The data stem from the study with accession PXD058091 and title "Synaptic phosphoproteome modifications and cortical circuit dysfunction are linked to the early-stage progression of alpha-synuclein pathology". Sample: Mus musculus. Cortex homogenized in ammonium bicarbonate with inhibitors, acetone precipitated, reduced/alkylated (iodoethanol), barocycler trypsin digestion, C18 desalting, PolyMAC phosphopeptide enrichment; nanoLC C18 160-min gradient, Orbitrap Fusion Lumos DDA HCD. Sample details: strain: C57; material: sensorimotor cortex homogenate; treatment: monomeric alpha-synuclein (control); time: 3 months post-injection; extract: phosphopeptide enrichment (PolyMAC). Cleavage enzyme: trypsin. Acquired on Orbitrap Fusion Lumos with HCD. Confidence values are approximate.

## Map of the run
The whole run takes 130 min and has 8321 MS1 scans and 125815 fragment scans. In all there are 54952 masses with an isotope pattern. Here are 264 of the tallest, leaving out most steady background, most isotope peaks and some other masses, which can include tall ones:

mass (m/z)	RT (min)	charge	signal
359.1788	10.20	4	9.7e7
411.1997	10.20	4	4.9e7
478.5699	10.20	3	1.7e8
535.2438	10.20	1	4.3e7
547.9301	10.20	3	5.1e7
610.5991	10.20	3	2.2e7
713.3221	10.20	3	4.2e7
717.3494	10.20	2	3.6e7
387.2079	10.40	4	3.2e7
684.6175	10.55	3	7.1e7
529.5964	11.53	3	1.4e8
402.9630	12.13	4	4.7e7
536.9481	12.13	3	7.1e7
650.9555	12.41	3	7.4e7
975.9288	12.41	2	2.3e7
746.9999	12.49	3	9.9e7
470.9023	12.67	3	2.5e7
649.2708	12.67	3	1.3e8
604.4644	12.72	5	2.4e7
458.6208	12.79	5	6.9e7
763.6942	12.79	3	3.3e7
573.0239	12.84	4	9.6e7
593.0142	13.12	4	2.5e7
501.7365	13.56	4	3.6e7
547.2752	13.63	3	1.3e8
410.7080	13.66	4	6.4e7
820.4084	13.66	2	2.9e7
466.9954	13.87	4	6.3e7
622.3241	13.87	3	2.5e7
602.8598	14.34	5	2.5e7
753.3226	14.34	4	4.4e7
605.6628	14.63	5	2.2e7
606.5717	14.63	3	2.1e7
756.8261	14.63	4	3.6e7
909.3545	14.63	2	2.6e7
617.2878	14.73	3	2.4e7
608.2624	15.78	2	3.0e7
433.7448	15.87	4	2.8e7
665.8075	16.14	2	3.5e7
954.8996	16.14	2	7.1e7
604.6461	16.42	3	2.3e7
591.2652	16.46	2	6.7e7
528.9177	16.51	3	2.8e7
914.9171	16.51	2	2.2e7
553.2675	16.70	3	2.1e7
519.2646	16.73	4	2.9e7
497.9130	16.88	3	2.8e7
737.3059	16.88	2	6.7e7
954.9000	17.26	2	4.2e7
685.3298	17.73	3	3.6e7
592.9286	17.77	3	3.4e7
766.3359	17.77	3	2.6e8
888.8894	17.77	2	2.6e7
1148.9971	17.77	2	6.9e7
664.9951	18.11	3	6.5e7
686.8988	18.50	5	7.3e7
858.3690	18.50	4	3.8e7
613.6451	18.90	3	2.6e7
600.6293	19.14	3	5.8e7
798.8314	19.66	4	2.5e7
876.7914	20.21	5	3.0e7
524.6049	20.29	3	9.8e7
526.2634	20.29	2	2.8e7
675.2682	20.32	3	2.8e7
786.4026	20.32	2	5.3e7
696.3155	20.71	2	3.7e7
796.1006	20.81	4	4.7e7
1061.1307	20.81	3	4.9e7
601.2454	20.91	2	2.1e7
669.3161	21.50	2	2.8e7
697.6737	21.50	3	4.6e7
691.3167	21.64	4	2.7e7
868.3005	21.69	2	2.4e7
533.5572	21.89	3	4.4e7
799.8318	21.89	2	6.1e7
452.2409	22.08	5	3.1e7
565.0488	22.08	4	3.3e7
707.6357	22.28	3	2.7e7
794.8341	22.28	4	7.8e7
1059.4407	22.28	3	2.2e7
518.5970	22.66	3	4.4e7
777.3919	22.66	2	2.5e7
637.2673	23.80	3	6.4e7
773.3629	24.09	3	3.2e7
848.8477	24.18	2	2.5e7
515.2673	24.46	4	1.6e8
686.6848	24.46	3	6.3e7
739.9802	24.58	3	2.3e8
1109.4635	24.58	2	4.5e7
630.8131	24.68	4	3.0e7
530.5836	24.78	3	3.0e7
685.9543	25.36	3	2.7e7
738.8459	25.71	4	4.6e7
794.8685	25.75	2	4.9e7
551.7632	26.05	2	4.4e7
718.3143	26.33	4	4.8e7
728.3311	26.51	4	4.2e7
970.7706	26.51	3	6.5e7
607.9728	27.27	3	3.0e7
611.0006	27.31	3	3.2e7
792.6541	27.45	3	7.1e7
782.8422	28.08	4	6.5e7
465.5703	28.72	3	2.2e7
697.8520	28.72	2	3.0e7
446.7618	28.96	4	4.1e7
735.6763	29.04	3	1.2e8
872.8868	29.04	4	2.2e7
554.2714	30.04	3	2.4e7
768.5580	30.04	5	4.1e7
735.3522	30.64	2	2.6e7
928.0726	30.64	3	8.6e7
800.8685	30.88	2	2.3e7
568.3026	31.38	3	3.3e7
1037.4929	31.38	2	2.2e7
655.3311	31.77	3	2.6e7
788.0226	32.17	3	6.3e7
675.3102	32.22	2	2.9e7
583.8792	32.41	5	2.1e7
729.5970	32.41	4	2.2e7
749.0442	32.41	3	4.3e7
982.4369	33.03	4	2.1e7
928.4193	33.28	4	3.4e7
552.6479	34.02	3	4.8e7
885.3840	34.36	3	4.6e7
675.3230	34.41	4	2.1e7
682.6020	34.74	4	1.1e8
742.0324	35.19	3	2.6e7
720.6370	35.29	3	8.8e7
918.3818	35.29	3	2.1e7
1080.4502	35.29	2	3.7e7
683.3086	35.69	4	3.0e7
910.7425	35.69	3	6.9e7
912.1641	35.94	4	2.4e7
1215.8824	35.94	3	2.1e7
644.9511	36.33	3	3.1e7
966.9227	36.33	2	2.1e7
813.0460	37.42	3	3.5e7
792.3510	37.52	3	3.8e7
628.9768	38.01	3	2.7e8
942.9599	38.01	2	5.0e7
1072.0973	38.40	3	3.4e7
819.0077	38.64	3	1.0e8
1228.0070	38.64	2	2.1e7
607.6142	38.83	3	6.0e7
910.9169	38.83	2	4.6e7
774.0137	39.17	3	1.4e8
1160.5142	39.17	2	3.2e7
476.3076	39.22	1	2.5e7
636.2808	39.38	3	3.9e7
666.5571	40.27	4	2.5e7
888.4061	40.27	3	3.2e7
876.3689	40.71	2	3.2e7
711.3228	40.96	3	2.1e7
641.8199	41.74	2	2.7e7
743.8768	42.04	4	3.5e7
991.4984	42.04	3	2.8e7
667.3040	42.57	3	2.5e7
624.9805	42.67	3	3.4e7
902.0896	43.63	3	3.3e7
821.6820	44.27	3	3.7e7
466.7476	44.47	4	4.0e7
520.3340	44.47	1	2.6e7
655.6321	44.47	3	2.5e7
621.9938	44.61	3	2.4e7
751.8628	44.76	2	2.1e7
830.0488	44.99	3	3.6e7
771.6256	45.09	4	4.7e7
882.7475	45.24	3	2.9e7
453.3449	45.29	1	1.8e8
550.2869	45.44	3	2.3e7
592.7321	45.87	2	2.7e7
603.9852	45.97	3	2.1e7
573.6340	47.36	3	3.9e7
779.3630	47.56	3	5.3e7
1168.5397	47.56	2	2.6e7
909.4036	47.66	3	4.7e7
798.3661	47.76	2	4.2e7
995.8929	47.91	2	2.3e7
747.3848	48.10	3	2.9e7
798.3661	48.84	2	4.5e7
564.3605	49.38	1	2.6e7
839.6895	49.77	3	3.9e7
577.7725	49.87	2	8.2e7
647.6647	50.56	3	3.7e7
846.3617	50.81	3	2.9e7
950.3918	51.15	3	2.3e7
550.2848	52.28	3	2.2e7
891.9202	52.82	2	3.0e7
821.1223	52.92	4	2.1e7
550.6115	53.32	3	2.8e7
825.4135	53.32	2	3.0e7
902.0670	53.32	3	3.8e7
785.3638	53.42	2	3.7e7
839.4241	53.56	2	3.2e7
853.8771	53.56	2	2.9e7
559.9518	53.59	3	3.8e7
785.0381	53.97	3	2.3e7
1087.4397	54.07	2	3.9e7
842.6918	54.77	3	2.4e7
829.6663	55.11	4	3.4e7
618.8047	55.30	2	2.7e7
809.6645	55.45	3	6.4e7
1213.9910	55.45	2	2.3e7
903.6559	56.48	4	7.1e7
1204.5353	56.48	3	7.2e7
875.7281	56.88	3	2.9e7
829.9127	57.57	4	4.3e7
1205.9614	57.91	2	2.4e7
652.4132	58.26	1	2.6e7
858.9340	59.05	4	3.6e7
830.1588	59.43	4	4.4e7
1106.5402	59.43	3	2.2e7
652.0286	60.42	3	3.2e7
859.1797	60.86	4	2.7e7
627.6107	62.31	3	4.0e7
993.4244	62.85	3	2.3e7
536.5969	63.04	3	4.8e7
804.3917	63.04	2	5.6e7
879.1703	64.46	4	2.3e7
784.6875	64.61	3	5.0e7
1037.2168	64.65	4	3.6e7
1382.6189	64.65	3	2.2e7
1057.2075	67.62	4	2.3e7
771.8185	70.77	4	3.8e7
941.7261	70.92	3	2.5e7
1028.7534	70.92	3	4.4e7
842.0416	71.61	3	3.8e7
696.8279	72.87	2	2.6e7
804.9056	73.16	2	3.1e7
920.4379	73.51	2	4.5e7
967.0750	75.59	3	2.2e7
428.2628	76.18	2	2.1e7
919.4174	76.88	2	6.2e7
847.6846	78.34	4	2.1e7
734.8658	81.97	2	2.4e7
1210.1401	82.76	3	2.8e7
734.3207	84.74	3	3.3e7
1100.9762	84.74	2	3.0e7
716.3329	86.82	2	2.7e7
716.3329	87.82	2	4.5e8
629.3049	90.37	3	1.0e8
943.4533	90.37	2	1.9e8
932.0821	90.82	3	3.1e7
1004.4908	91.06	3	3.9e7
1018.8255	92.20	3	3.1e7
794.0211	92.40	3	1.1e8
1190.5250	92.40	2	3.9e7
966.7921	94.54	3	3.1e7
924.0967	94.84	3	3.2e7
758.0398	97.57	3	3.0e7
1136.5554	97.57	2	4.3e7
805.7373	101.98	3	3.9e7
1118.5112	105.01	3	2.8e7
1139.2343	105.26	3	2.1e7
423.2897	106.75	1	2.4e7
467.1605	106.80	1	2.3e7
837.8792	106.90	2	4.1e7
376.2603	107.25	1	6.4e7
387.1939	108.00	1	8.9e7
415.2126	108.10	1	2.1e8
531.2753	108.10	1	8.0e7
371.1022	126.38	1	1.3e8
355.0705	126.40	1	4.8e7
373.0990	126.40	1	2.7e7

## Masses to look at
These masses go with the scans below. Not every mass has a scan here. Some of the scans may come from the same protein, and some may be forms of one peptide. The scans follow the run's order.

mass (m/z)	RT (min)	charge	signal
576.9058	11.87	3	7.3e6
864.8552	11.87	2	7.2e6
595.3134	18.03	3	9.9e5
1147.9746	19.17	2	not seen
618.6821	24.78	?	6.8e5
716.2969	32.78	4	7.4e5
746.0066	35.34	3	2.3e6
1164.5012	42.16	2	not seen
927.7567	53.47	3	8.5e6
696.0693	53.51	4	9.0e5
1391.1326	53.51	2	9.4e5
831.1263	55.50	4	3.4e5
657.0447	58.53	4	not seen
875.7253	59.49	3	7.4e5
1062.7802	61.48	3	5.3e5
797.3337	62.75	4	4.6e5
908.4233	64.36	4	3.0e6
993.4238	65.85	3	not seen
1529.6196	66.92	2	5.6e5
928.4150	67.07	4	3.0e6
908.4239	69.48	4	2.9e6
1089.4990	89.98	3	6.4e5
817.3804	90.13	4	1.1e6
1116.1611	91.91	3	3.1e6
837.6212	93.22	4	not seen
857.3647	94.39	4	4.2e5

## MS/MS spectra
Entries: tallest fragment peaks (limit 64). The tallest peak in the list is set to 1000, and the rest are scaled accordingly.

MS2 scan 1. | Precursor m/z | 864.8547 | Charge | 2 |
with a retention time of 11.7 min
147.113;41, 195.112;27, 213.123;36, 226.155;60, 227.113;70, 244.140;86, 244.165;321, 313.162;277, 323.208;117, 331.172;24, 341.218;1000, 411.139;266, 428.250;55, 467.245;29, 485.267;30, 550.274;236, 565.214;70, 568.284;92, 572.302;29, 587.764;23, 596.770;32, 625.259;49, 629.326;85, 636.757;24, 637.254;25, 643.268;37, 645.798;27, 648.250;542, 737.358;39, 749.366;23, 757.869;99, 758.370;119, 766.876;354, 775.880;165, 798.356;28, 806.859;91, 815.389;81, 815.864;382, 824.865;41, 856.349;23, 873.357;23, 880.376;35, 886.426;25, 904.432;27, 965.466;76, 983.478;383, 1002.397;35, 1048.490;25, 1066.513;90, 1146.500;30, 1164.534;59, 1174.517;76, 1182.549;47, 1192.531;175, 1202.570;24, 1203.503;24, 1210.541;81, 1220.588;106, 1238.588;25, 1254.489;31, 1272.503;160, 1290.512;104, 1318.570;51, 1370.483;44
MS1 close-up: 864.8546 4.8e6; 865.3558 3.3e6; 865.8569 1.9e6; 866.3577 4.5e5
Marked peaks: y1+ at 147.113 | y2+ at 244.165 | y3+ at 341.218 | y4+ at 428.250 | y5+ at 485.267 | y6+ at 572.302 | y7+ at 629.326 | y8+ at 758.370 | y9+ at 815.389 | y10+ at 886.426 | y11+ at 983.478 | y14+ at 1318.570 | b2+ at 244.140 | b3+ at 411.139 | b5+ at 565.214 | y2-H2O+ at 226.155 | y3-H2O+ at 323.208 | y9-NH3+ at 798.356 | y11-H2O+ at 965.466 | y12-H3PO4+ at 1066.513 | y14-H3PO4+ at 1220.588 | b2-NH3+ at 227.113 | b3-H3PO4+ at 313.162 | b6-H3PO4+ at 648.250 | b9-H3PO4+ at 873.357 | b10-H3PO4+ at 1002.397 | b14-H3PO4+ at 1290.512 | b14-H2O+ at 1370.483 | precursor-H3PO4++ at 815.864 | int PP at 195.112
Proposed sequence: SRS[Phospho]PGT[Phospho]PAGEGSGSPPK (almost certain)
Source protein: Alpha-adducin (Add1, Q9QYC0)

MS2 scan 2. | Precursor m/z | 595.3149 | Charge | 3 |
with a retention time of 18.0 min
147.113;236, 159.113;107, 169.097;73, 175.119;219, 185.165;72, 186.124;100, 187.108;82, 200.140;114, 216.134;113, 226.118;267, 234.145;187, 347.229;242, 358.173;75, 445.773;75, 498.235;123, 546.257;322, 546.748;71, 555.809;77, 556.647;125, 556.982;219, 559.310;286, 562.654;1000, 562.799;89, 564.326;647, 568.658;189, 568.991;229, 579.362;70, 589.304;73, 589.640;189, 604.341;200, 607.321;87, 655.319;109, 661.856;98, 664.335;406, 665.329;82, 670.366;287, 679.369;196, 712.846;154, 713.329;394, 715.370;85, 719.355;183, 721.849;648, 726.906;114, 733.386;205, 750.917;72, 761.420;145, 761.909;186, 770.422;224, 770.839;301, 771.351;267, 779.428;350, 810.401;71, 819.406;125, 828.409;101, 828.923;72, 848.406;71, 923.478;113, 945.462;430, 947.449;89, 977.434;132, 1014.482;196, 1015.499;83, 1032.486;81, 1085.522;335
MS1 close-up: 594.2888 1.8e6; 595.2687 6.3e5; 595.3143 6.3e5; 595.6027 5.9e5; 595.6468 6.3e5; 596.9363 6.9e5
Marked peaks: y1+ at 147.113 | y2+ at 234.145 | y3+ at 347.229 | y5+ at 559.310 | y15++ at 828.409 | b2+ at 186.124 | b8++ at 445.773 | b13++ at 719.355 | b15++ at 819.406 | y2-H2O+ at 216.134 | y9-H2O+ at 1032.486 | y14-H3PO4++ at 750.917 | y15-H3PO4++ at 779.428 | b2-NH3+ at 169.097 | b11-H3PO4++ at 564.326 | b13-H3PO4++ at 670.366 | b14-H3PO4++ at 726.906 | b15-H3PO4++ at 770.422 | b15-H2O++ at 810.401 | precursor-H3PO4+++ at 562.654 | precursor-H2O+++ at 589.304 | precursor-NH3+++ at 589.640
Proposed sequence: KGPTRPPRPGT[Phospho]PDLSK (more likely than not); else KGPT[Phospho]RPPRPGTPDLSK (less likely)
Same sequence; the site is what is uncertain.
Source protein: WD repeat-containing protein 7 (Wdr7, Q920I9)

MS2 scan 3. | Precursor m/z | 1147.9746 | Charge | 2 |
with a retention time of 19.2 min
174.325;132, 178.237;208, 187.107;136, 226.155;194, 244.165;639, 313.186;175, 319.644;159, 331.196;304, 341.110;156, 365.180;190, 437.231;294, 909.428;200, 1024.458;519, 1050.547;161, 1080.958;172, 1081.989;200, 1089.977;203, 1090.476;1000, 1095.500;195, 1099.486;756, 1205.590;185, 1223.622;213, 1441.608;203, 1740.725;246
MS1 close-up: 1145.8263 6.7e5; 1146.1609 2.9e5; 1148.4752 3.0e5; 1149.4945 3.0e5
Marked peaks: y2+ at 244.165 | y3+ at 331.196 | b3+ at 437.231 | b8+ at 909.428 | b9+ at 1024.458 | b10+ at 1095.500 | y2-H2O+ at 226.155 | y3-H2O+ at 313.186
Proposed sequence: WLHSGRGDDASEEGQNGS[Phospho]SPK at M+1 (less likely); else WLHSGRGDDASEEGQNGSS[Phospho]PK at M+1 (less likely); else WLHSGRGDDAS[Phospho]EEGQN[Deamidated]GSSPK (less likely); else WLHSGRGDDAS[Phospho]EEGQNGSSPK at M+1 (less likely)
Source protein: Alpha-adducin (Add1, Q9QYC0)

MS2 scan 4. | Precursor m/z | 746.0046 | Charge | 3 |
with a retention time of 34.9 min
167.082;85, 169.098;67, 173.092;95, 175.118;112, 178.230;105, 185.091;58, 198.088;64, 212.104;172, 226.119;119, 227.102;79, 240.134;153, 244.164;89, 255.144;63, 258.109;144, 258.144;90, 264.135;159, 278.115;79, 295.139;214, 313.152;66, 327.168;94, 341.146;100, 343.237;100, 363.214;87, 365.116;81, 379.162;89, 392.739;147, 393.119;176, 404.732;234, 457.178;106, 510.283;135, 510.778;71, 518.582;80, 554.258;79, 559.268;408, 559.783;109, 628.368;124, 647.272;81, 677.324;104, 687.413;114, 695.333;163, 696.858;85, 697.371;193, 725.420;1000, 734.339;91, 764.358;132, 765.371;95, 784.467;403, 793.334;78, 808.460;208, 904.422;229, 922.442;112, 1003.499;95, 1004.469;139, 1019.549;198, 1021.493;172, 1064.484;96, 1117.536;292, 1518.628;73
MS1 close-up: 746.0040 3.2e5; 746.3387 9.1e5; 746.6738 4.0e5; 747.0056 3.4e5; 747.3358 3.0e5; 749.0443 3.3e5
Marked peaks: y3+ at 343.237 | y6+ at 628.368 | y7+ at 725.420 | y7++ at 363.214 | y10+ at 1117.536 | y10++ at 559.268 | b2+ at 258.144 | y8-H3PO4+ at 808.460 | y8-H3PO4++ at 404.732 | y10-H3PO4+ at 1019.549 | y10-H3PO4++ at 510.283 | b2-H2O+ at 240.134 | b3-H3PO4+ at 327.168 | b7-H3PO4+ at 764.358 | b10-H3PO4+ at 1021.493 | b11-H3PO4++ at 559.783 | int PS-H2O at 167.082 | int PS at 185.091 | int PN at 212.104 | int PDQ at 341.146 | int PNT[Phospho] at 393.119
Proposed sequence: EKS[Phospho]PPDQSAVPNT[Phospho]PPSTPVK (more likely than not); else EKSPPDQS[Phospho]AVPNT[Phospho]PPSTPVK (less likely)
Same sequence; the site is what is uncertain.
Source protein: Alpha-adducin (Add1, Q9QYC0)

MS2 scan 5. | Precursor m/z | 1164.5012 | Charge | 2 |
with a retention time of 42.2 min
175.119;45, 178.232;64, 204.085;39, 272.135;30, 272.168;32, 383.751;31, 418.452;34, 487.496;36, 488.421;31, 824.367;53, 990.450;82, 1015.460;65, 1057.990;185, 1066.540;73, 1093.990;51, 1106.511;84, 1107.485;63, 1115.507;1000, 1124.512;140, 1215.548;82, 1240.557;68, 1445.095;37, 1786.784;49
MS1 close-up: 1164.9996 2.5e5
Marked peaks: y1+ at 175.119 | y7+ at 824.367 | b2+ at 272.135 | b10+ at 1015.460 | b12+ at 1240.557 | y9-H3PO4+ at 990.450 | y11-H3PO4+ at 1215.548 | y17-H3PO4+ at 1786.784 | y20-H3PO4++ at 1057.990 | precursor-H3PO4++ at 1115.507
Proposed sequence: DRTAPSAGMQPQPS[Phospho]LC[Carbamidomethyl]SSAMR (about even); else DRTAPSAGMQPQPSLC[Carbamidomethyl]SS[Phospho]AMR (less likely); else DRTAPSAGMQPQPSLC[Carbamidomethyl]S[Phospho]SAMR (less likely)
Same sequence; the site is what is uncertain.
Source protein: calcium/calmodulin-dependent protein kinase (Camk2g, A0A2I3BQP6)

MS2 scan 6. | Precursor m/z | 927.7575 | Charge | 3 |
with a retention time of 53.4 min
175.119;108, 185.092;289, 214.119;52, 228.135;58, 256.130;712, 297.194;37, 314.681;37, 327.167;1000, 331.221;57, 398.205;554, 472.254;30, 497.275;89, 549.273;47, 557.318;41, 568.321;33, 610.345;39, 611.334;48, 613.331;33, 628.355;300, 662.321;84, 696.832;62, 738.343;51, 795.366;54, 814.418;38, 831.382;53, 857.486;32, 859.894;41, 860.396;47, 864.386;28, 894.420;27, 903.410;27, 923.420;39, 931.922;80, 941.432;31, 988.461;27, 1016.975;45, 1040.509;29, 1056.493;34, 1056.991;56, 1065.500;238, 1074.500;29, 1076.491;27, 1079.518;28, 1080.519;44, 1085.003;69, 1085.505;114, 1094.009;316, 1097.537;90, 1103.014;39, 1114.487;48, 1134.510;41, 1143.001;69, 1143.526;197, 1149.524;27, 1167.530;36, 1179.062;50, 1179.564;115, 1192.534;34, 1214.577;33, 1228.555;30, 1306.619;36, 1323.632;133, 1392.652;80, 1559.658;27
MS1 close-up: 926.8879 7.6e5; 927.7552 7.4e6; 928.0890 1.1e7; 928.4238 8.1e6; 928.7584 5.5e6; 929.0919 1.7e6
Marked peaks: y1+ at 175.119 | y2+ at 331.221 | y4+ at 557.318 | y5+ at 628.355 | y5++ at 314.681 | y7+ at 814.418 | y9+ at 1040.509 | y10+ at 1097.537 | y10++ at 549.273 | y12+ at 1323.632 | y12++ at 662.321 | y22++ at 1114.487 | y23++ at 1143.001 | y24++ at 1192.534 | b2+ at 185.092 | b3+ at 256.130 | b4+ at 327.167 | b5+ at 398.205 | b6+ at 497.275 | y5-H2O+ at 610.345 | y5-NH3+ at 611.334 | y10-H2O+ at 1079.518 | y10-NH3+ at 1080.519 | y13-H3PO4+ at 1392.652 | y13-H3PO4++ at 696.832 | y16-H3PO4++ at 831.382 | y17-H3PO4++ at 859.894 | y18-H3PO4++ at 903.410 | y19-H3PO4++ at 931.922 | y20-H3PO4++ at 988.461 | y21-H3PO4++ at 1016.975 | y22-H3PO4++ at 1065.500 | y23-H3PO4++ at 1094.009 | y25-H3PO4++ at 1179.062 | y26-H3PO4++ at 1214.577 | a3+ at 228.135 | int AAA at 214.119 | y17-H3PO4++ isotope at 860.396 | y25-H3PO4++ isotope at 1179.564
Proposed sequence: [Acetyl]-AAAAAVGPGLGSGPGDS[Phospho]PEGPEADAPERR (almost certain)
Source protein: Vacuolar protein sorting-associated protein 51 homolog (Vps51, Q3UVL4)

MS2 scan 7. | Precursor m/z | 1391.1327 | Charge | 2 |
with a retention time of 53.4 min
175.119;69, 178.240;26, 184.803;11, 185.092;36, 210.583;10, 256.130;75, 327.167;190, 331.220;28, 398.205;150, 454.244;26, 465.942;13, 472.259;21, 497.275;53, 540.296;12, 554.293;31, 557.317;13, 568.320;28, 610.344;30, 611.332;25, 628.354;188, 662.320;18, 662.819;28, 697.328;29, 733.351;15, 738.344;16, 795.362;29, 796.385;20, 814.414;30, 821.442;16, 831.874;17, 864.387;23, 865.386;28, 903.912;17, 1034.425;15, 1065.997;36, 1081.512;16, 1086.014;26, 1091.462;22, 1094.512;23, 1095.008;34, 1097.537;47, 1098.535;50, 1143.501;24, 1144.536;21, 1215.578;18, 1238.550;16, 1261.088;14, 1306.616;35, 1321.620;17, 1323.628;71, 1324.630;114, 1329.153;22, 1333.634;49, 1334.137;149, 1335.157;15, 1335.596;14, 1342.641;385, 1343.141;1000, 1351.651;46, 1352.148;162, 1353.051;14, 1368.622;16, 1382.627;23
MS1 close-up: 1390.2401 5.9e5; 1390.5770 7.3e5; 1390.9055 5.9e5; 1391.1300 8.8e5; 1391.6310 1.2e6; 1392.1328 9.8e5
Same neutral mass as scan 6, at another charge and at about the same time. Shared peaks include that scan's b6+, y1+, y2+, y4+, y5+, y7+, y10+ and y12+.
Marked peaks: y1+ at 175.119 | y2+ at 331.220 | y4+ at 557.317 | y5+ at 628.354 | y7+ at 814.414 | y10+ at 1097.537 | y12+ at 1323.628 | b2+ at 185.092 | b3+ at 256.130 | b4+ at 327.167 | b5+ at 398.205 | b6+ at 497.275 | b7+ at 554.293 | b10+ at 821.442 | y4-NH3+ at 540.296 | y5-H2O+ at 610.344 | y5-NH3+ at 611.332 | y12-NH3+ at 1306.616 | precursor-NH3++ at 1382.627 | int APER at 454.244 | y10+ isotope at 1098.535 | y12+ isotope at 1324.630
Proposed sequence: [Acetyl]-AAAAAVGPGLGSGPGDS[Phospho]PEGPEADAPERR (highly likely); else [Acetyl]-AAAAAVGPGLGS[Phospho]GPGDSPEGPEADAPERR (less likely)
Same sequence; the site is what is uncertain.
Source protein: Vacuolar protein sorting-associated protein 51 homolog (Vps51, Q3UVL4)

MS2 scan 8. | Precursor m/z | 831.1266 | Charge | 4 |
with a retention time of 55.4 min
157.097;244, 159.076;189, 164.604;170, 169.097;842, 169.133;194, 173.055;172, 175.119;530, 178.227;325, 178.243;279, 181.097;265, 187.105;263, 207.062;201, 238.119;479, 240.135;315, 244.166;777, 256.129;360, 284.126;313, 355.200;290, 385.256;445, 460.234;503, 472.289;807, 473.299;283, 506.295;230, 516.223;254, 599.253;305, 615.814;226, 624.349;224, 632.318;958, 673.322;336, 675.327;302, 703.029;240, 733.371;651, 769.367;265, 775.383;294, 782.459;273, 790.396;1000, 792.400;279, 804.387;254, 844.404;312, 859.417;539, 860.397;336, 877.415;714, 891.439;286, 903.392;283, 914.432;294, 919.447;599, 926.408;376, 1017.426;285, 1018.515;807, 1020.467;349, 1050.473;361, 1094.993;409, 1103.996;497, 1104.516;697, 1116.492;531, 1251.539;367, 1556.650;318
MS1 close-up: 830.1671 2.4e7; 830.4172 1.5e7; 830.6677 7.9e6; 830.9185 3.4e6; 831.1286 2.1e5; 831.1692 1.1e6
Marked peaks: y1+ at 175.119 | y3+ at 385.256 | y4+ at 472.289 | y5+ at 632.318 | y6+ at 733.371 | y7+ at 790.396 | y8+ at 877.415 | y12+ at 1251.539 | y15+ at 1556.650 | y18++ at 926.408 | b8+ at 1017.426 | b9+ at 1116.492 | y8-H2O+ at 859.417 | y8-NH3+ at 860.397 | y10-H2O++ at 516.223 | y22-NH3++ at 1094.993 | b8-H3PO4+ at 919.447 | b8-H3PO4++ at 460.234 | b9-H3PO4+ at 1018.515 | int AS at 159.076 | int PA at 169.097 | int DG at 173.055 | int PAS-H2O at 238.119 | int PAS at 256.129 | int VPAS at 355.200
Proposed sequence: SKKYS[Phospho]DVEVPASVTGHSFASDGDSGTC[Carbamidomethyl]SPLR (about even); else S[Phospho]KKYSDVEVPASVTGHSFASDGDSGTC[Carbamidomethyl]SPLR (less likely)
Same sequence; the site is what is uncertain.
Source protein: Alpha-adducin (Add1, Q9QYC0)

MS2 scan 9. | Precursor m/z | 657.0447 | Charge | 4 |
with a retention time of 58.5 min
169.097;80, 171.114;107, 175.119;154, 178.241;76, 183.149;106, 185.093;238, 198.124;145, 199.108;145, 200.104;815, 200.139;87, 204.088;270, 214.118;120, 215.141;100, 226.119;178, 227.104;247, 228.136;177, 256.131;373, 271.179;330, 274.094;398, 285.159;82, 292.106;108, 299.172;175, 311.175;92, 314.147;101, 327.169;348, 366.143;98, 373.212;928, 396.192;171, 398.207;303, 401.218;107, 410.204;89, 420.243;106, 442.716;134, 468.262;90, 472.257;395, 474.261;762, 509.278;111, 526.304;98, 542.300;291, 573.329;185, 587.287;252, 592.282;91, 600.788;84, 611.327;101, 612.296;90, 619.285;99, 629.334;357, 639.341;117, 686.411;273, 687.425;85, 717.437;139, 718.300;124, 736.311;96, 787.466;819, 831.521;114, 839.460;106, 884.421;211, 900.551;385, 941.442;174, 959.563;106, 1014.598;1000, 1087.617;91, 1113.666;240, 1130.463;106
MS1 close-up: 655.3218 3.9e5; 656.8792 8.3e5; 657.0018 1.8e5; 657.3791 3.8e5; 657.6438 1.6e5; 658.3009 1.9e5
Compared with scan 6, the neutral mass is about 156.10 Da lighter. Recurring here: scan 6's b2+, b3+, b4+, b5+ and y1+. Moved by the same mass: that scan's y4+ to 401.218 (y3+ here), y5+ to 472.257 (y4+ here), y9+ to 884.421 (y8+ here), y10+ to 941.442 (y9+ here).
Marked peaks: y1+ at 175.119 | y3+ at 401.218 | y4+ at 472.257 | y5+ at 587.287 | y8+ at 884.421 | y8++ at 442.716 | y9+ at 941.442 | b2+ at 185.093 | b3+ at 256.131 | b4+ at 327.169 | b5+ at 398.207 | a3+ at 228.136 | int AAAA at 285.159 | int VGPG at 311.175
Proposed sequence: [Acetyl]-AAAAAVGPGLGSGPGDS[Phospho]PEGPEADAPER (more likely than not); else [Acetyl]-AAAAAVGPGLGS[Phospho]GPGDSPEGPEADAPER (less likely)
Same sequence; the site is what is uncertain.
Source protein: Vacuolar protein sorting-associated protein 51 homolog (Vps51, Q3UVL4)
Likely co-fragmented peptide: GAAVNLTLVTPEK, charge 2, m/z 656.88; its peaks: b3+ at 200.104 | b4+ at 299.172 | y3+ at 373.212 | y4+ at 474.261 | b6+ at 526.304 | y5+ at 573.329 | y6+ at 686.411 | y7+ at 787.466 | y8+ at 900.551 | y9+ at 1014.598 | y10+ at 1113.666

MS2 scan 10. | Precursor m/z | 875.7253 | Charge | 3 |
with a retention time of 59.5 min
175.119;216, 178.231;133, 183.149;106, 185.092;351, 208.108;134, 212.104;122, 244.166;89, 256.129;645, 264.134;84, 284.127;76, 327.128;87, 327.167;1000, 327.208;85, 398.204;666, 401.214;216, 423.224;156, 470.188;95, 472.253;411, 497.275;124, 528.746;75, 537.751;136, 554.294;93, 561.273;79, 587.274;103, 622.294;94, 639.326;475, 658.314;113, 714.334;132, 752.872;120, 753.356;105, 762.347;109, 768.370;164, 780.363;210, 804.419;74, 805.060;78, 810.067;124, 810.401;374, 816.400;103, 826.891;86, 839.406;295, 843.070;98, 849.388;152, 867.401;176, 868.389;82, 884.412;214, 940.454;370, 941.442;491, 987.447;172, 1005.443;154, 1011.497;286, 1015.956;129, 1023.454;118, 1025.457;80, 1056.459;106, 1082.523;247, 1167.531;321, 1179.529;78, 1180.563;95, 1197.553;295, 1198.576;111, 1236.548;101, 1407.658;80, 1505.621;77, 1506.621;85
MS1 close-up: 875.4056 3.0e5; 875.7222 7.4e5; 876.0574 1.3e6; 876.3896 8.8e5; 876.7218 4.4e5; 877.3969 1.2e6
Relative to scan 6, this peptide measures about 156.10 Da lighter. Shared peaks include scan 6's b2+, b3+, b4+, b5+, b6+ and y1+. Moved by the same mass: scan 6's y4+ to 401.214 (y3+ here), y5+ to 472.253 (y4+ here), y7+ to 658.314 (y6+ here), y9+ to 884.412 (y8+ here), y10+ to 941.442 (y9+ here).
Marked peaks: y1+ at 175.119 | y3+ at 401.214 | y4+ at 472.253 | y5+ at 587.274 | y6+ at 658.314 | y8+ at 884.412 | y9+ at 941.442 | y11+ at 1167.531 | b2+ at 185.092 | b3+ at 256.129 | b4+ at 327.167 | b5+ at 398.204 | b6+ at 497.275 | b7+ at 554.294 | y12-H3PO4+ at 1236.548 | y21-H3PO4++ at 987.447 | y22-H3PO4++ at 1015.956 | precursor-H3PO4+++ at 843.070 | int GPG at 212.104 | int PEG at 284.127 | int GPGD at 327.128
Proposed sequence: [Acetyl]-AAAAAVGPGLGSGPGDS[Phospho]PEGPEADAPER (highly likely); else [Acetyl]-AAAAAVGPGLGS[Phospho]GPGDSPEGPEADAPER (less likely)
Same sequence; the site is what is uncertain.
Source protein: Vacuolar protein sorting-associated protein 51 homolog (Vps51, Q3UVL4)

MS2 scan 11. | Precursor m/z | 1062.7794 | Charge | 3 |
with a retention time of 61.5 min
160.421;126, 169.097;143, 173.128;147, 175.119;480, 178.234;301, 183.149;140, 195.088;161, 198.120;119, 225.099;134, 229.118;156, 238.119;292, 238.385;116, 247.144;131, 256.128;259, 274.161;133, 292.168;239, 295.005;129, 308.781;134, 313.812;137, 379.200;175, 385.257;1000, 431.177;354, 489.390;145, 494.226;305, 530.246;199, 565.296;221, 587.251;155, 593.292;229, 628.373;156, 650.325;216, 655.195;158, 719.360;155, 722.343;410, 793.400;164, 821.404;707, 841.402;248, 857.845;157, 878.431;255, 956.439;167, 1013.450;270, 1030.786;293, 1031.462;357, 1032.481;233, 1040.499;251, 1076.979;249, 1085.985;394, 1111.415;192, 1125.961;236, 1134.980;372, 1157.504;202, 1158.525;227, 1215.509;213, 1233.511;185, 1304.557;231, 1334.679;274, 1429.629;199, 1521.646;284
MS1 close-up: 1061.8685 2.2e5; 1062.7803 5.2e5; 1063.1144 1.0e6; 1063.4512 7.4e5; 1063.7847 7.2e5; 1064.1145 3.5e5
Marked peaks: y1+ at 175.119 | y3+ at 385.257 | b2+ at 292.168 | b3+ at 379.200 | b4+ at 494.226 | b5+ at 593.292 | b6+ at 722.343 | b7+ at 821.404 | y10-H3PO4+ at 1031.462 | y10-H2O+ at 1111.415 | y12-H3PO4+ at 1233.511 | y13-H3PO4+ at 1304.557 | b10-NH3++ at 530.246 | a5+ at 565.296 | int PAS-H2O at 238.119 | int PAS at 256.128 | int SDVE at 431.177
Proposed sequence: KYSDVEVPASVTGHS[Phospho]FASDGDSGTC[Carbamidomethyl]S[Phospho]PLR (less likely); else KYSDVEVPAS[Phospho]VTGHSFASDGDSGTC[Carbamidomethyl]S[Phospho]PLR (less likely); else KYSDVEVPASVTGHS[Phospho]FASDGDS[Phospho]GTC[Carbamidomethyl]SPLR (less likely); else KYSDVEVPASVT[Phospho]GHSFASDGDSGTC[Carbamidomethyl]S[Phospho]PLR (less likely)
Same sequence; the site is what is uncertain.
Source protein: Alpha-adducin (Add1, Q9QYC0), if the peptide is right

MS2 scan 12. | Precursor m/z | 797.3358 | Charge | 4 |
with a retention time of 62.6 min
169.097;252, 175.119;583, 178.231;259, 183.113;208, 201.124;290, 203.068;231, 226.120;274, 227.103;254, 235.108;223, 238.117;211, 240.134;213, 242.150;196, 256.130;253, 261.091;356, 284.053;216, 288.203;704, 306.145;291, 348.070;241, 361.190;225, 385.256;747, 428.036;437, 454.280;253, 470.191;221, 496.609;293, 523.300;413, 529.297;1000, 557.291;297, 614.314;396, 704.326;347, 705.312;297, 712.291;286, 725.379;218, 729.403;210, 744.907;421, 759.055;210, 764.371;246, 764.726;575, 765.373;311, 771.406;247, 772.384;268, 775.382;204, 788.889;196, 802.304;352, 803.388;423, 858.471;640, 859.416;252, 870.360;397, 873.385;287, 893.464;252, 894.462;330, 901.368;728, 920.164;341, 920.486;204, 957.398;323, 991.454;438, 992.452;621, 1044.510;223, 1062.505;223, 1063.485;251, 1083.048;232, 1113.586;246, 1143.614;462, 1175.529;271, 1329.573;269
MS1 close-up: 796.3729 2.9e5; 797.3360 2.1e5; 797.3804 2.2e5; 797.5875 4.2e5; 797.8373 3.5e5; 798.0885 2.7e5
Marked peaks: y1+ at 175.119 | y2+ at 288.203 | y3+ at 385.256 | y5+ at 712.291 | y7+ at 870.360 | y8+ at 957.398 | b6+ at 802.304 | b7+ at 901.368 | y4-H3PO4+ at 454.280 | y5-H3PO4+ at 614.314 | y7-H3PO4+ at 772.384 | y8-H3PO4+ at 859.416 | y8-H2O++ at 470.191 | b3-H3PO4+ at 361.190 | b6-H3PO4+ at 704.326 | b7-H3PO4+ at 803.388 | int PAS-H2O at 238.117 | int PAS at 256.130 | int SFA at 306.145
Proposed sequence: KYS[Phospho]DVEVPASVTGHSFASDGDSGTC[Carbamidomethyl]S[Phospho]PLR (highly likely)
Source protein: Alpha-adducin (Add1, Q9QYC0)

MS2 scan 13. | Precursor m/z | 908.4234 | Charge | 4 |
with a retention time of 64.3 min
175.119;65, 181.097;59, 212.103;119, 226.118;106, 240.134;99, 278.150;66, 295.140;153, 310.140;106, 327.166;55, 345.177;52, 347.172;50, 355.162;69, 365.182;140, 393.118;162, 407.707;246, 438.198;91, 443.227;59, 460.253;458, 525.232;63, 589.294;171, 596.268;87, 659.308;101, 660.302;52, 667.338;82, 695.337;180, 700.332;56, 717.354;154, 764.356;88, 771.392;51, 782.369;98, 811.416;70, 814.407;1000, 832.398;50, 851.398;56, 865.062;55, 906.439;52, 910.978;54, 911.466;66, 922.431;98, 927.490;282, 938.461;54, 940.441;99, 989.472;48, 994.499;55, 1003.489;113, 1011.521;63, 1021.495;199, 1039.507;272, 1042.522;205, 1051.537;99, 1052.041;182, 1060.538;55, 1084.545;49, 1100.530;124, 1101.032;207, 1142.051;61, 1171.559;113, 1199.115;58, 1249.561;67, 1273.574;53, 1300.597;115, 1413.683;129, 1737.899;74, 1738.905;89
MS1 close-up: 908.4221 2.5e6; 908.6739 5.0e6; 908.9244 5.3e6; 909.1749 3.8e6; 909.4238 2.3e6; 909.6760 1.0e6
Marked peaks: y1+ at 175.119 | y4+ at 460.253 | y5+ at 589.294 | y6+ at 717.354 | y7+ at 814.407 | y7++ at 407.707 | y8+ at 927.490 | y9+ at 1042.522 | y10+ at 1171.559 | y11+ at 1300.597 | y12+ at 1413.683 | y13++ at 771.392 | y15+ at 1737.899 | y19++ at 1100.530 | b3+ at 345.177 | b7+ at 782.369 | b9+ at 940.441 | b10+ at 1039.507 | y4-NH3+ at 443.227 | y6-NH3+ at 700.332 | y16-H3PO4++ at 910.978 | y19-H3PO4++ at 1051.537 | y20-H3PO4++ at 1142.051 | b2-H2O+ at 240.134 | b3-H2O+ at 327.166 | b7-H2O+ at 764.356 | b8-H2O+ at 851.398 | b9-H2O+ at 922.431 | b10-H2O+ at 1021.495 | int PN at 212.103 | int PQ at 226.118 | int PPD at 310.140 | int PQE at 355.162 | int PNT[Phospho] at 393.118 | int PPDQ at 438.198 | int PPDQS at 525.232 | int PPDQSA at 596.268 | y19-H3PO4++ isotope at 1052.041 | y19++ isotope at 1101.032 | y15+ isotope at 1738.905
Proposed sequence: EKSPPDQSAVPNT[Phospho]PPST[Phospho]PVKLEEDLPQEPTSR (highly likely); else EKSPPDQSAVPNT[Phospho]PPS[Phospho]TPVKLEEDLPQEPTSR (less likely)
Same sequence; the site is what is uncertain.
Source protein: Alpha-adducin (Add1, Q9QYC0)

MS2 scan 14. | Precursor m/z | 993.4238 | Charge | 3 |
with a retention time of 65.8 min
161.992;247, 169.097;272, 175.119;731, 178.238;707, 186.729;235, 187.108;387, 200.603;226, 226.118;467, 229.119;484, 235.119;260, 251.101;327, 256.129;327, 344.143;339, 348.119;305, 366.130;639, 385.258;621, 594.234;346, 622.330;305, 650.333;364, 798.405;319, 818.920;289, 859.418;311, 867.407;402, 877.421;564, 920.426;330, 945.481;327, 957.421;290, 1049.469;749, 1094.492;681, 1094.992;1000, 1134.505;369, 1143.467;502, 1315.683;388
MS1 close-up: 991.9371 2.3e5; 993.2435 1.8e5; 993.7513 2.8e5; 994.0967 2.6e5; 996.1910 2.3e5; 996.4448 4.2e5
Compared with scan 12, this peptide measures about 208.06 Da lighter. Recurring here: scan 12's y1+ and y3+. Moved by the same mass: that scan's b6+ to 594.234 (b5+ here).
Marked peaks: y1+ at 175.119 | y3+ at 385.258 | y8+ at 877.421 | y10+ at 1049.469 | y22++ at 1143.467 | b2+ at 251.101 | b3+ at 366.130 | b5+ at 594.234 | y8-H2O+ at 859.418 | y22-H3PO4++ at 1094.492 | b3-H2O+ at 348.119 | int PA at 169.097 | int SV at 187.108 | int VE at 229.119 | int PAS at 256.129 | int DVE at 344.143 | y22-H3PO4++ isotope at 1094.992
Proposed sequence: YSDVEVPASVTGHSFAS[Phospho]DGDSGTC[Carbamidomethyl]SPLR (about even); else YSDVEVPASVTGHS[Phospho]FASDGDSGTC[Carbamidomethyl]SPLR (less likely); else YSDVEVPAS[Phospho]VTGHSFASDGDSGTC[Carbamidomethyl]SPLR (less likely); else YSDVEVPASVT[Phospho]GHSFASDGDSGTC[Carbamidomethyl]SPLR (less likely)
Same sequence; the site is what is uncertain.
Source protein: Alpha-adducin (Add1, Q9QYC0)

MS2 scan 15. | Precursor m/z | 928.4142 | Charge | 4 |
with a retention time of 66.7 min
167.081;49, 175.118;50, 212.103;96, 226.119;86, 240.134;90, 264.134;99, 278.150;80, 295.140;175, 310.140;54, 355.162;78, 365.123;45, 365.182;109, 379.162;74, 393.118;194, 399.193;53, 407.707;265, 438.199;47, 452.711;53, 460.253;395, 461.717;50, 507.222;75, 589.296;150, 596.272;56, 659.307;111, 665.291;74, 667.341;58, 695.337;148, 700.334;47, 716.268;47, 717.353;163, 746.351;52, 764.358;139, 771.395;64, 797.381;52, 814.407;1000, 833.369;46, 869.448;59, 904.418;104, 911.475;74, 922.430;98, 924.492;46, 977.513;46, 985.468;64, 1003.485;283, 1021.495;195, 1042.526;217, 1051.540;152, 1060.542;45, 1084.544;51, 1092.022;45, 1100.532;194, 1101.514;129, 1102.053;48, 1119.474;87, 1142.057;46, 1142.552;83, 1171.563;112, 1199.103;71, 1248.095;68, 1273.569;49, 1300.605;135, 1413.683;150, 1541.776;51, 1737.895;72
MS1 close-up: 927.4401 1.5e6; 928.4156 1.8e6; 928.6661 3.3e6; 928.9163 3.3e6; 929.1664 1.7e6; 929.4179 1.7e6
Relative to scan 13, this peptide measures about 79.96 Da heavier. The peaks in common include that scan's y7++, y9+, y10+, y11+, y12+, y13++, y15+ and y19++. Shifted by that mass: that scan's b10+ to 1119.474.
Marked peaks: y1+ at 175.118 | y4+ at 460.253 | y5+ at 589.296 | y6+ at 717.353 | y7+ at 814.407 | y7++ at 407.707 | y9+ at 1042.526 | y10+ at 1171.563 | y11+ at 1300.605 | y12+ at 1413.683 | y13+ at 1541.776 | y13++ at 771.395 | y15+ at 1737.895 | y15++ at 869.448 | y17++ at 1003.485 | y19++ at 1100.532 | b10+ at 1119.474 | y6-NH3+ at 700.334 | y7-NH3+ at 797.381 | y7-NH3++ at 399.193 | y19-H3PO4++ at 1051.540 | y19-NH3++ at 1092.022 | y20-H3PO4++ at 1142.057 | b2-H2O+ at 240.134 | b6-H2O+ at 716.268 | b7-H3PO4+ at 764.358 | b9-H3PO4+ at 922.430 | b9-H3PO4++ at 461.717 | b10-H3PO4+ at 1021.495 | int PN at 212.103 | int PQ at 226.119 | int PPD at 310.140 | int PQE at 355.162 | int PNT[Phospho] at 393.118 | int PPDQ at 438.199 | int PPDQSA at 596.272 | y20-H3PO4++ isotope at 1142.552
Proposed sequence: EKS[Phospho]PPDQSAVPNT[Phospho]PPST[Phospho]PVKLEEDLPQEPTSR (about even); else EKS[Phospho]PPDQSAVPNT[Phospho]PPS[Phospho]TPVKLEEDLPQEPTSR (less likely)
Same sequence; the site is what is uncertain.
Source protein: Alpha-adducin (Add1, Q9QYC0)

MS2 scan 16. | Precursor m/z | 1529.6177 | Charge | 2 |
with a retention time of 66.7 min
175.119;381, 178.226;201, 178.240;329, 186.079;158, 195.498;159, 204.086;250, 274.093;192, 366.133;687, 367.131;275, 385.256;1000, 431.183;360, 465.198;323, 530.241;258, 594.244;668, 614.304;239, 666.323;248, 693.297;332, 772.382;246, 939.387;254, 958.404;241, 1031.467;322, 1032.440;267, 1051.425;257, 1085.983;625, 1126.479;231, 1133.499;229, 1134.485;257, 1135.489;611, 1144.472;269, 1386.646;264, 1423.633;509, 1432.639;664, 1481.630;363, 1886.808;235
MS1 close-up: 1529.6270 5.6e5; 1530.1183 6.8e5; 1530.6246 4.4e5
Marked peaks: y1+ at 175.119 | y3+ at 385.256 | b3+ at 366.133 | b4+ at 465.198 | b5+ at 594.244 | b20++ at 1051.425 | y5-H3PO4+ at 614.304 | y7-H3PO4+ at 772.382 | y8-H2O+ at 939.387 | y10-H3PO4+ at 1031.467 | y22-H3PO4++ at 1134.485
Proposed sequence: YSDVEVPASVTGHSFAS[Phospho]DGDSGTC[Carbamidomethyl]S[Phospho]PLR (less likely); else YSDVEVPASVTGHS[Phospho]FASDGDSGTC[Carbamidomethyl]S[Phospho]PLR (less likely); else YSDVEVPASVTGHSFASDGDS[Phospho]GTC[Carbamidomethyl]S[Phospho]PLR (less likely)
Same sequence; the site is what is uncertain.
Source protein: Alpha-adducin (Add1, Q9QYC0), if the peptide is right

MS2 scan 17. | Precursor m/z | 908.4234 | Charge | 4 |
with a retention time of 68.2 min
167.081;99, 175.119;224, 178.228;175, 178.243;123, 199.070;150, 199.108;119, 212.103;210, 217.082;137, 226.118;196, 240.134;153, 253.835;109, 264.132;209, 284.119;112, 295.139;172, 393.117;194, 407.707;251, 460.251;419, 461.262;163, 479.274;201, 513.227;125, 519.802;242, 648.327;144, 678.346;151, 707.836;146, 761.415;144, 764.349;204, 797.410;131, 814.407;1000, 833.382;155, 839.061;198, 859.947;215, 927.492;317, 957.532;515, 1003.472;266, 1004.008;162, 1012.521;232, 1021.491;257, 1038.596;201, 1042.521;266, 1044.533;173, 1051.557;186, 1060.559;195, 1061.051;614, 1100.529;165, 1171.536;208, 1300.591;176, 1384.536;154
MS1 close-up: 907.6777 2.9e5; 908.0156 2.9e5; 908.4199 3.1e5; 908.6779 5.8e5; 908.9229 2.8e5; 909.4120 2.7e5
Marked peaks: y1+ at 175.119 | y4+ at 460.251 | y7+ at 814.407 | y7++ at 407.707 | y8+ at 927.492 | y9+ at 1042.521 | y11+ at 1300.591 | y17++ at 1003.472 | y19++ at 1100.529 | y19-H3PO4++ at 1051.557 | b2-H2O+ at 240.134 | b7-H3PO4+ at 764.349 | b10-H3PO4+ at 1021.491
Proposed sequence: EKS[Phospho]PPDQSAVPNTPPST[Phospho]PVKLEEDLPQEPTSR (about even); else EKS[Phospho]PPDQSAVPNTPPS[Phospho]TPVKLEEDLPQEPTSR (less likely); else EKSPPDQS[Phospho]AVPNTPPST[Phospho]PVKLEEDLPQEPTSR (less likely); else EKSPPDQSAVPNT[Phospho]PPST[Phospho]PVKLEEDLPQEPTSR (less likely)
Same sequence; the site is what is uncertain.
Source protein: Alpha-adducin (Add1, Q9QYC0), if the peptide is right

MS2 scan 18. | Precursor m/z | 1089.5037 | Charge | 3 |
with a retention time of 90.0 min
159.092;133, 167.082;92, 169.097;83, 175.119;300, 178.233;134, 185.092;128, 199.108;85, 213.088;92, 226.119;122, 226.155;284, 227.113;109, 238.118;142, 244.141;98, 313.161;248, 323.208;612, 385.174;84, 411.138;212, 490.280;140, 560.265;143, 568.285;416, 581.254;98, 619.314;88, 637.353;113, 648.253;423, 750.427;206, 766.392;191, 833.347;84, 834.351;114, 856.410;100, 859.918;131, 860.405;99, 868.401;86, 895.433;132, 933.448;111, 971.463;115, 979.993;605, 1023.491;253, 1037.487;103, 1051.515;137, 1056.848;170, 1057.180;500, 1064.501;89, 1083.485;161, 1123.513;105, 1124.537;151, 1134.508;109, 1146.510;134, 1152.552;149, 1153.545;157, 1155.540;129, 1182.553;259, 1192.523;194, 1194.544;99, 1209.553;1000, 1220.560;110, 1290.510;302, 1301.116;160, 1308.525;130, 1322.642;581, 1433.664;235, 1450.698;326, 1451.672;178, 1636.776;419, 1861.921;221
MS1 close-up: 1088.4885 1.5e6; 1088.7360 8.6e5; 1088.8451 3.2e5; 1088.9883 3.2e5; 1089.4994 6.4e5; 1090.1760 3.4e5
Marked peaks: y1+ at 175.119 | y4+ at 490.280 | y6+ at 766.392 | y7+ at 895.433 | y8+ at 1023.491 | y10+ at 1209.553 | y11+ at 1322.642 | y12+ at 1450.698 | y13+ at 1636.776 | y15+ at 1861.921 | y16++ at 979.993 | y24++ at 1301.116 | b2+ at 244.141 | b3+ at 411.138 | b8+ at 834.351 | b14+ at 1308.525 | y10-NH3+ at 1192.523 | y12-NH3+ at 1433.664 | b2-NH3+ at 227.113 | b3-H3PO4+ at 313.161 | b6-H3PO4+ at 568.285 | b6-H2O+ at 648.253 | b13-H3PO4+ at 1123.513 | b14-H2O+ at 1290.510 | b18-H3PO4++ at 859.918 | precursor-H3PO4+++ at 1056.848 | precursor-H2O+++ at 1083.485 | int SP-H2O at 167.082 | int PA at 169.097 | int SP at 185.092 | int TP at 199.108 | int PAG at 226.119 | int PK at 226.155 | int PPK at 323.208 | int PPKWQI at 750.427 | imm. W at 159.092 | precursor-H3PO4+++ isotope at 1057.180
Proposed sequence: SRS[Phospho]PGTPAGEGSGSPPKWQIGEQEFEALMR (highly likely)
Source protein: Alpha-adducin (Add1, Q9QYC0)

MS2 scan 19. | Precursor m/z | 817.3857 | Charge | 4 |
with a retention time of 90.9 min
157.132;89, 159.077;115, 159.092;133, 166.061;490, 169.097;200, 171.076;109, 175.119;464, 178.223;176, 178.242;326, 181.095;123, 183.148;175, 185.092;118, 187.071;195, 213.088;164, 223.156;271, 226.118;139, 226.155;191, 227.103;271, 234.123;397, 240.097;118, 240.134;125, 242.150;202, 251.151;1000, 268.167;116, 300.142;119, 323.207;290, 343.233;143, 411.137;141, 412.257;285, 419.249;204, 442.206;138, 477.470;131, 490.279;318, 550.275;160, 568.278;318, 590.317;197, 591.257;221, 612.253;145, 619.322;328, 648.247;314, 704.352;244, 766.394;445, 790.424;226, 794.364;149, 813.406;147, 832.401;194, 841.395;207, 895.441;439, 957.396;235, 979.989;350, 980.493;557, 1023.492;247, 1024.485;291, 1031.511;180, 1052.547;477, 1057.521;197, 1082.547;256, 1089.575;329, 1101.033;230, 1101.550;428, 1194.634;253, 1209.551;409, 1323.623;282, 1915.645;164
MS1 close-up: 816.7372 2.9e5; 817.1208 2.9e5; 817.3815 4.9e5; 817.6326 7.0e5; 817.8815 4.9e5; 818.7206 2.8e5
The same neutral mass as scan 18, in a different charge state. The peaks in common include that scan's b3+, y1+, y4+, y6+, y7+, y8+, y10+ and y16++.
Marked peaks: y1+ at 175.119 | y3+ at 419.249 | y4+ at 490.279 | y5+ at 619.322 | y6+ at 766.394 | y7+ at 895.441 | y8+ at 1023.492 | y10+ at 1209.551 | y16++ at 979.989 | b3+ at 411.137 | b5-H3PO4++ at 234.123 | b6-H3PO4+ at 568.278 | b6-H2O+ at 648.247 | b20-H3PO4++ at 980.493 | int PAG at 226.118 | int PPK at 323.207 | imm. W at 159.092
Proposed sequence: SRS[Phospho]PGTPAGEGSGSPPKWQIGEQEFEALMR (about even); else S[Phospho]RSPGTPAGEGSGSPPKWQIGEQEFEALMR (less likely)
Same sequence; the site is what is uncertain.
Source protein: Alpha-adducin (Add1, Q9QYC0)

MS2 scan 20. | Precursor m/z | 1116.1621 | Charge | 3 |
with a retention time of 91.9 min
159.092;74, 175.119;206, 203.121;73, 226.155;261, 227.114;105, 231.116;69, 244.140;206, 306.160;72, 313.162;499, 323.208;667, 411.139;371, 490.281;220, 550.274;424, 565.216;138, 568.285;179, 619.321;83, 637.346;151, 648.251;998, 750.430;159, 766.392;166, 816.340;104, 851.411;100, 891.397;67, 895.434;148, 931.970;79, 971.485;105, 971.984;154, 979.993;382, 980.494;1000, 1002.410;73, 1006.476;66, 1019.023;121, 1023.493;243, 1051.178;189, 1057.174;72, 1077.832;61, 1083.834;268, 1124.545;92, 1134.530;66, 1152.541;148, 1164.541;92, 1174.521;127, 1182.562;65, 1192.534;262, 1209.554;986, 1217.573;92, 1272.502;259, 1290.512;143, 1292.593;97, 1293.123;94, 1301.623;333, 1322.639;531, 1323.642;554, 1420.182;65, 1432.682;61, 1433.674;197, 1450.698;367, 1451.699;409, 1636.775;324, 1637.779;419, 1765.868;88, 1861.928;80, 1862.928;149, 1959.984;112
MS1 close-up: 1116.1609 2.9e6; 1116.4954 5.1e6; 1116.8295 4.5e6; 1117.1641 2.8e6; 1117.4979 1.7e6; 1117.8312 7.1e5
Marked peaks: y1+ at 175.119 | y2+ at 306.160 | y4+ at 490.281 | y5+ at 619.321 | y6+ at 766.392 | y7+ at 895.434 | y8+ at 1023.493 | y9+ at 1152.541 | y10+ at 1209.554 | y11+ at 1322.639 | y12+ at 1450.698 | y13+ at 1636.775 | y15+ at 1861.928 | y16++ at 979.993 | b2+ at 244.140 | b3+ at 411.139 | b5+ at 565.216 | y9-H2O+ at 1134.530 | y10-NH3+ at 1192.534 | y12-H2O+ at 1432.682 | y12-NH3+ at 1433.674 | y16-NH3++ at 971.485 | b2-NH3+ at 227.114 | b3-H3PO4+ at 313.162 | b6-H3PO4+ at 648.251 | b8-H3PO4+ at 816.340 | b10-H3PO4+ at 1002.410 | b14-H3PO4+ at 1290.512 | int PK at 226.155 | int PPK at 323.208 | int PPKWQ at 637.346 | int PPKWQI at 750.430 | imm. W at 159.092 | y16-NH3++ isotope at 971.984 | y11+ isotope at 1323.642 | y12+ isotope at 1451.699 | y13+ isotope at 1637.779 | y15+ isotope at 1862.928
Proposed sequence: SRS[Phospho]PGT[Phospho]PAGEGSGSPPKWQIGEQEFEALMR (about even); else SRS[Phospho]PGTPAGEGSGS[Phospho]PPKWQIGEQEFEALMR (about even); else SRS[Phospho]PGTPAGEGS[Phospho]GSPPKWQIGEQEFEALMR (less likely)
Same sequence; the site is what is uncertain.
Source protein: Alpha-adducin (Add1, Q9QYC0)

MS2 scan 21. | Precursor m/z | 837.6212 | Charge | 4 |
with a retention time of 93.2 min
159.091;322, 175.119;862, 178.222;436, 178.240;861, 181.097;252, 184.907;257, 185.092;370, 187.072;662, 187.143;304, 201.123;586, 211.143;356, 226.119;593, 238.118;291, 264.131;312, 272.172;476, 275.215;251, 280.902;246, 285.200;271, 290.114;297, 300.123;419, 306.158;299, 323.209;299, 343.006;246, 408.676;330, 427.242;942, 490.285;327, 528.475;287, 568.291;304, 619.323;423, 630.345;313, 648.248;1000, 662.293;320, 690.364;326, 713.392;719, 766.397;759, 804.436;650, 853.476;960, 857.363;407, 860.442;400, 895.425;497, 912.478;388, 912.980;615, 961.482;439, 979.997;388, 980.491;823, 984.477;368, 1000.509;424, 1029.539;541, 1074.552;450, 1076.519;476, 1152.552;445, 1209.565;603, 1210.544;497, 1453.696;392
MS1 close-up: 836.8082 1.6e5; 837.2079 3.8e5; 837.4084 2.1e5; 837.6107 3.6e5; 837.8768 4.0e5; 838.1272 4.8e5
Marked peaks: y1+ at 175.119 | y2+ at 306.158 | y4+ at 490.285 | y5+ at 619.323 | y6+ at 766.397 | y7+ at 895.425 | y9+ at 1152.552 | y10+ at 1209.565 | y16++ at 979.997 | b6-H3PO4+ at 648.248 | b8-H3PO4++ at 408.676 | int PAG at 226.119 | int PPK at 323.209 | imm. W at 159.091 | y16++ isotope at 980.491
Proposed sequence: SRS[Phospho]PGT[Phospho]PAGEGSGSPPKWQIGEQEFEALMR at M+1 (less likely); else S[Phospho]RS[Phospho]PGTPAGEGSGSPPKWQIGEQEFEALMR at M+1 (less likely); else SRS[Phospho]PGTPAGEGSGS[Phospho]PPKWQIGEQEFEALMR at M+1 (less likely); else S[Phospho]RSPGT[Phospho]PAGEGSGSPPKWQIGEQEFEALMR at M+1 (less likely)
Same sequence; the site is what is uncertain.
Source protein: Alpha-adducin (Add1, Q9QYC0), if the peptide is right

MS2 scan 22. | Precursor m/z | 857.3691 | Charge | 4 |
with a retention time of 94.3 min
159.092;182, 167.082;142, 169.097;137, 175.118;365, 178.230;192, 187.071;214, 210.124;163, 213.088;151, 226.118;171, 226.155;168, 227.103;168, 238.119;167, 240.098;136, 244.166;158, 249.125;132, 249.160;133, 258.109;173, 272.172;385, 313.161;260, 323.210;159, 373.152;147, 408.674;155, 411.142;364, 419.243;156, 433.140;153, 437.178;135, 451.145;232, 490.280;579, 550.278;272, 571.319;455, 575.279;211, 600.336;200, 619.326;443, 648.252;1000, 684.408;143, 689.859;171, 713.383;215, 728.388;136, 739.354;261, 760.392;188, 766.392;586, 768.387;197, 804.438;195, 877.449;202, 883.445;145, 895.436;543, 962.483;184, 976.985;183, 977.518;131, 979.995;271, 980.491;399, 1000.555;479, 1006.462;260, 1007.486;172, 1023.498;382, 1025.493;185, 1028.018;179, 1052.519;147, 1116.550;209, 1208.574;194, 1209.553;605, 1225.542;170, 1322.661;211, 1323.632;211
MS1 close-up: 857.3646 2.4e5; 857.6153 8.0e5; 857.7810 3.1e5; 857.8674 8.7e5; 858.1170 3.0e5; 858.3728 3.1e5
Relative to scan 18, the neutral mass is about 159.96 Da heavier. Recurring here: scan 18's y1+, y4+, y6+, y7+, y8+, y10+, y11+ and y16++.
Marked peaks: y1+ at 175.118 | y3+ at 419.243 | y3++ at 210.124 | y4+ at 490.280 | y5+ at 619.326 | y6+ at 766.392 | y7+ at 895.436 | y8+ at 1023.498 | y10+ at 1209.553 | y11+ at 1322.661 | y16++ at 979.995 | b3+ at 411.142 | y8-NH3+ at 1006.462 | b3-H3PO4+ at 313.161 | b6-H3PO4+ at 648.252 | b7-H3PO4++ at 373.152 | b8-H3PO4++ at 408.674 | b9-H3PO4++ at 437.178 | int PA at 169.097 | int GE at 187.071 | int PAG at 226.118 | int PK at 226.155 | int EQ-H2O at 240.098 | int EQ at 258.109 | int PPK at 323.210 | imm. W at 159.092 | y16++ isotope at 980.491
Proposed sequence: SRS[Phospho]PGT[Phospho]PAGEGSGS[Phospho]PPKWQIGEQEFEALMR (about even); else S[Phospho]RSPGT[Phospho]PAGEGSGS[Phospho]PPKWQIGEQEFEALMR (less likely); else SRS[Phospho]PGT[Phospho]PAGEGS[Phospho]GSPPKWQIGEQEFEALMR (less likely)
Same sequence; the site is what is uncertain.
Source protein: Alpha-adducin (Add1, Q9QYC0)

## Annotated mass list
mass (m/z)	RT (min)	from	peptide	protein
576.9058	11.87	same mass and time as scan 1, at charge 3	SRS[Phospho]PGT[Phospho]PAGEGSGSPPK	Add1
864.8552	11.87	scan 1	SRS[Phospho]PGT[Phospho]PAGEGSGSPPK	Add1
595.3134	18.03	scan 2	KGPTRPPRPGT[Phospho]PDLSK (site uncertain)	Wdr7
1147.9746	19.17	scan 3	WLHSGRGDDASEEGQNGS[Phospho]SPK at M+1 (modification uncertain)	Add1
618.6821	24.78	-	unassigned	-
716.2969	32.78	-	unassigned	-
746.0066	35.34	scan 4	EKS[Phospho]PPDQSAVPNT[Phospho]PPSTPVK (site uncertain)	Add1
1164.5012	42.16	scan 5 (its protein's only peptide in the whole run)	DRTAPSAGMQPQPS[Phospho]LC[Carbamidomethyl]SSAMR (site uncertain)	Camk2g (rests on one peptide)
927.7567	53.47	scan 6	[Acetyl]-AAAAAVGPGLGSGPGDS[Phospho]PEGPEADAPERR	Vps51
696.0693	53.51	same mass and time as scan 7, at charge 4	[Acetyl]-AAAAAVGPGLGSGPGDS[Phospho]PEGPEADAPERR (site uncertain)	Vps51
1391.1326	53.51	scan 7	[Acetyl]-AAAAAVGPGLGSGPGDS[Phospho]PEGPEADAPERR (site uncertain)	Vps51
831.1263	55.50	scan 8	SKKYS[Phospho]DVEVPASVTGHSFASDGDSGTC[Carbamidomethyl]SPLR (site uncertain)	Add1
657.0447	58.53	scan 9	[Acetyl]-AAAAAVGPGLGSGPGDS[Phospho]PEGPEADAPER (site uncertain)	Vps51
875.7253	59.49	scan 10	[Acetyl]-AAAAAVGPGLGSGPGDS[Phospho]PEGPEADAPER (site uncertain)	Vps51
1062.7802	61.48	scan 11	KYSDVEVPASVTGHS[Phospho]FASDGDSGTC[Carbamidomethyl]S[Phospho]PLR (only a guess)	Add1, if the peptide is right
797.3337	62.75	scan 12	KYS[Phospho]DVEVPASVTGHSFASDGDSGTC[Carbamidomethyl]S[Phospho]PLR	Add1
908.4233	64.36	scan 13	EKSPPDQSAVPNT[Phospho]PPST[Phospho]PVKLEEDLPQEPTSR (site uncertain)	Add1
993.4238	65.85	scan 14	YSDVEVPASVTGHSFAS[Phospho]DGDSGTC[Carbamidomethyl]SPLR (site uncertain)	Add1
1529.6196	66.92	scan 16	YSDVEVPASVTGHSFAS[Phospho]DGDSGTC[Carbamidomethyl]S[Phospho]PLR (only a guess)	Add1, if the peptide is right
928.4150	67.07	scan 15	EKS[Phospho]PPDQSAVPNT[Phospho]PPST[Phospho]PVKLEEDLPQEPTSR (site uncertain)	Add1
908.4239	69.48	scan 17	EKS[Phospho]PPDQSAVPNTPPST[Phospho]PVKLEEDLPQEPTSR (only a guess)	Add1, if the peptide is right
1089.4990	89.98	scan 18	SRS[Phospho]PGTPAGEGSGSPPKWQIGEQEFEALMR	Add1
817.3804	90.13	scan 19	SRS[Phospho]PGTPAGEGSGSPPKWQIGEQEFEALMR (site uncertain)	Add1
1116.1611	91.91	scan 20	SRS[Phospho]PGT[Phospho]PAGEGSGSPPKWQIGEQEFEALMR (site uncertain)	Add1
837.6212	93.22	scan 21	SRS[Phospho]PGT[Phospho]PAGEGSGSPPKWQIGEQEFEALMR at M+1 (only a guess)	Add1, if the peptide is right
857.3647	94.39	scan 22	SRS[Phospho]PGT[Phospho]PAGEGSGS[Phospho]PPKWQIGEQEFEALMR (site uncertain)	Add1

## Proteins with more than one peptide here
- Scans 1, 3, 4, 8, 12, 13, 14, 15, 18, 19, 20 and 22: 8 peptides of Alpha-adducin (Add1, Q9QYC0). These scans cover residues 353-382, 404-434, 447-467 and 598-629 of its 735 residues. Scans 11, 16, 17 and 21 may belong here too.
- Scans 6, 7, 9 and 10: 2 peptides of Vacuolar protein sorting-associated protein 51 homolog (Vps51, Q3UVL4). These scans cover residues 2-30 of its 782 residues.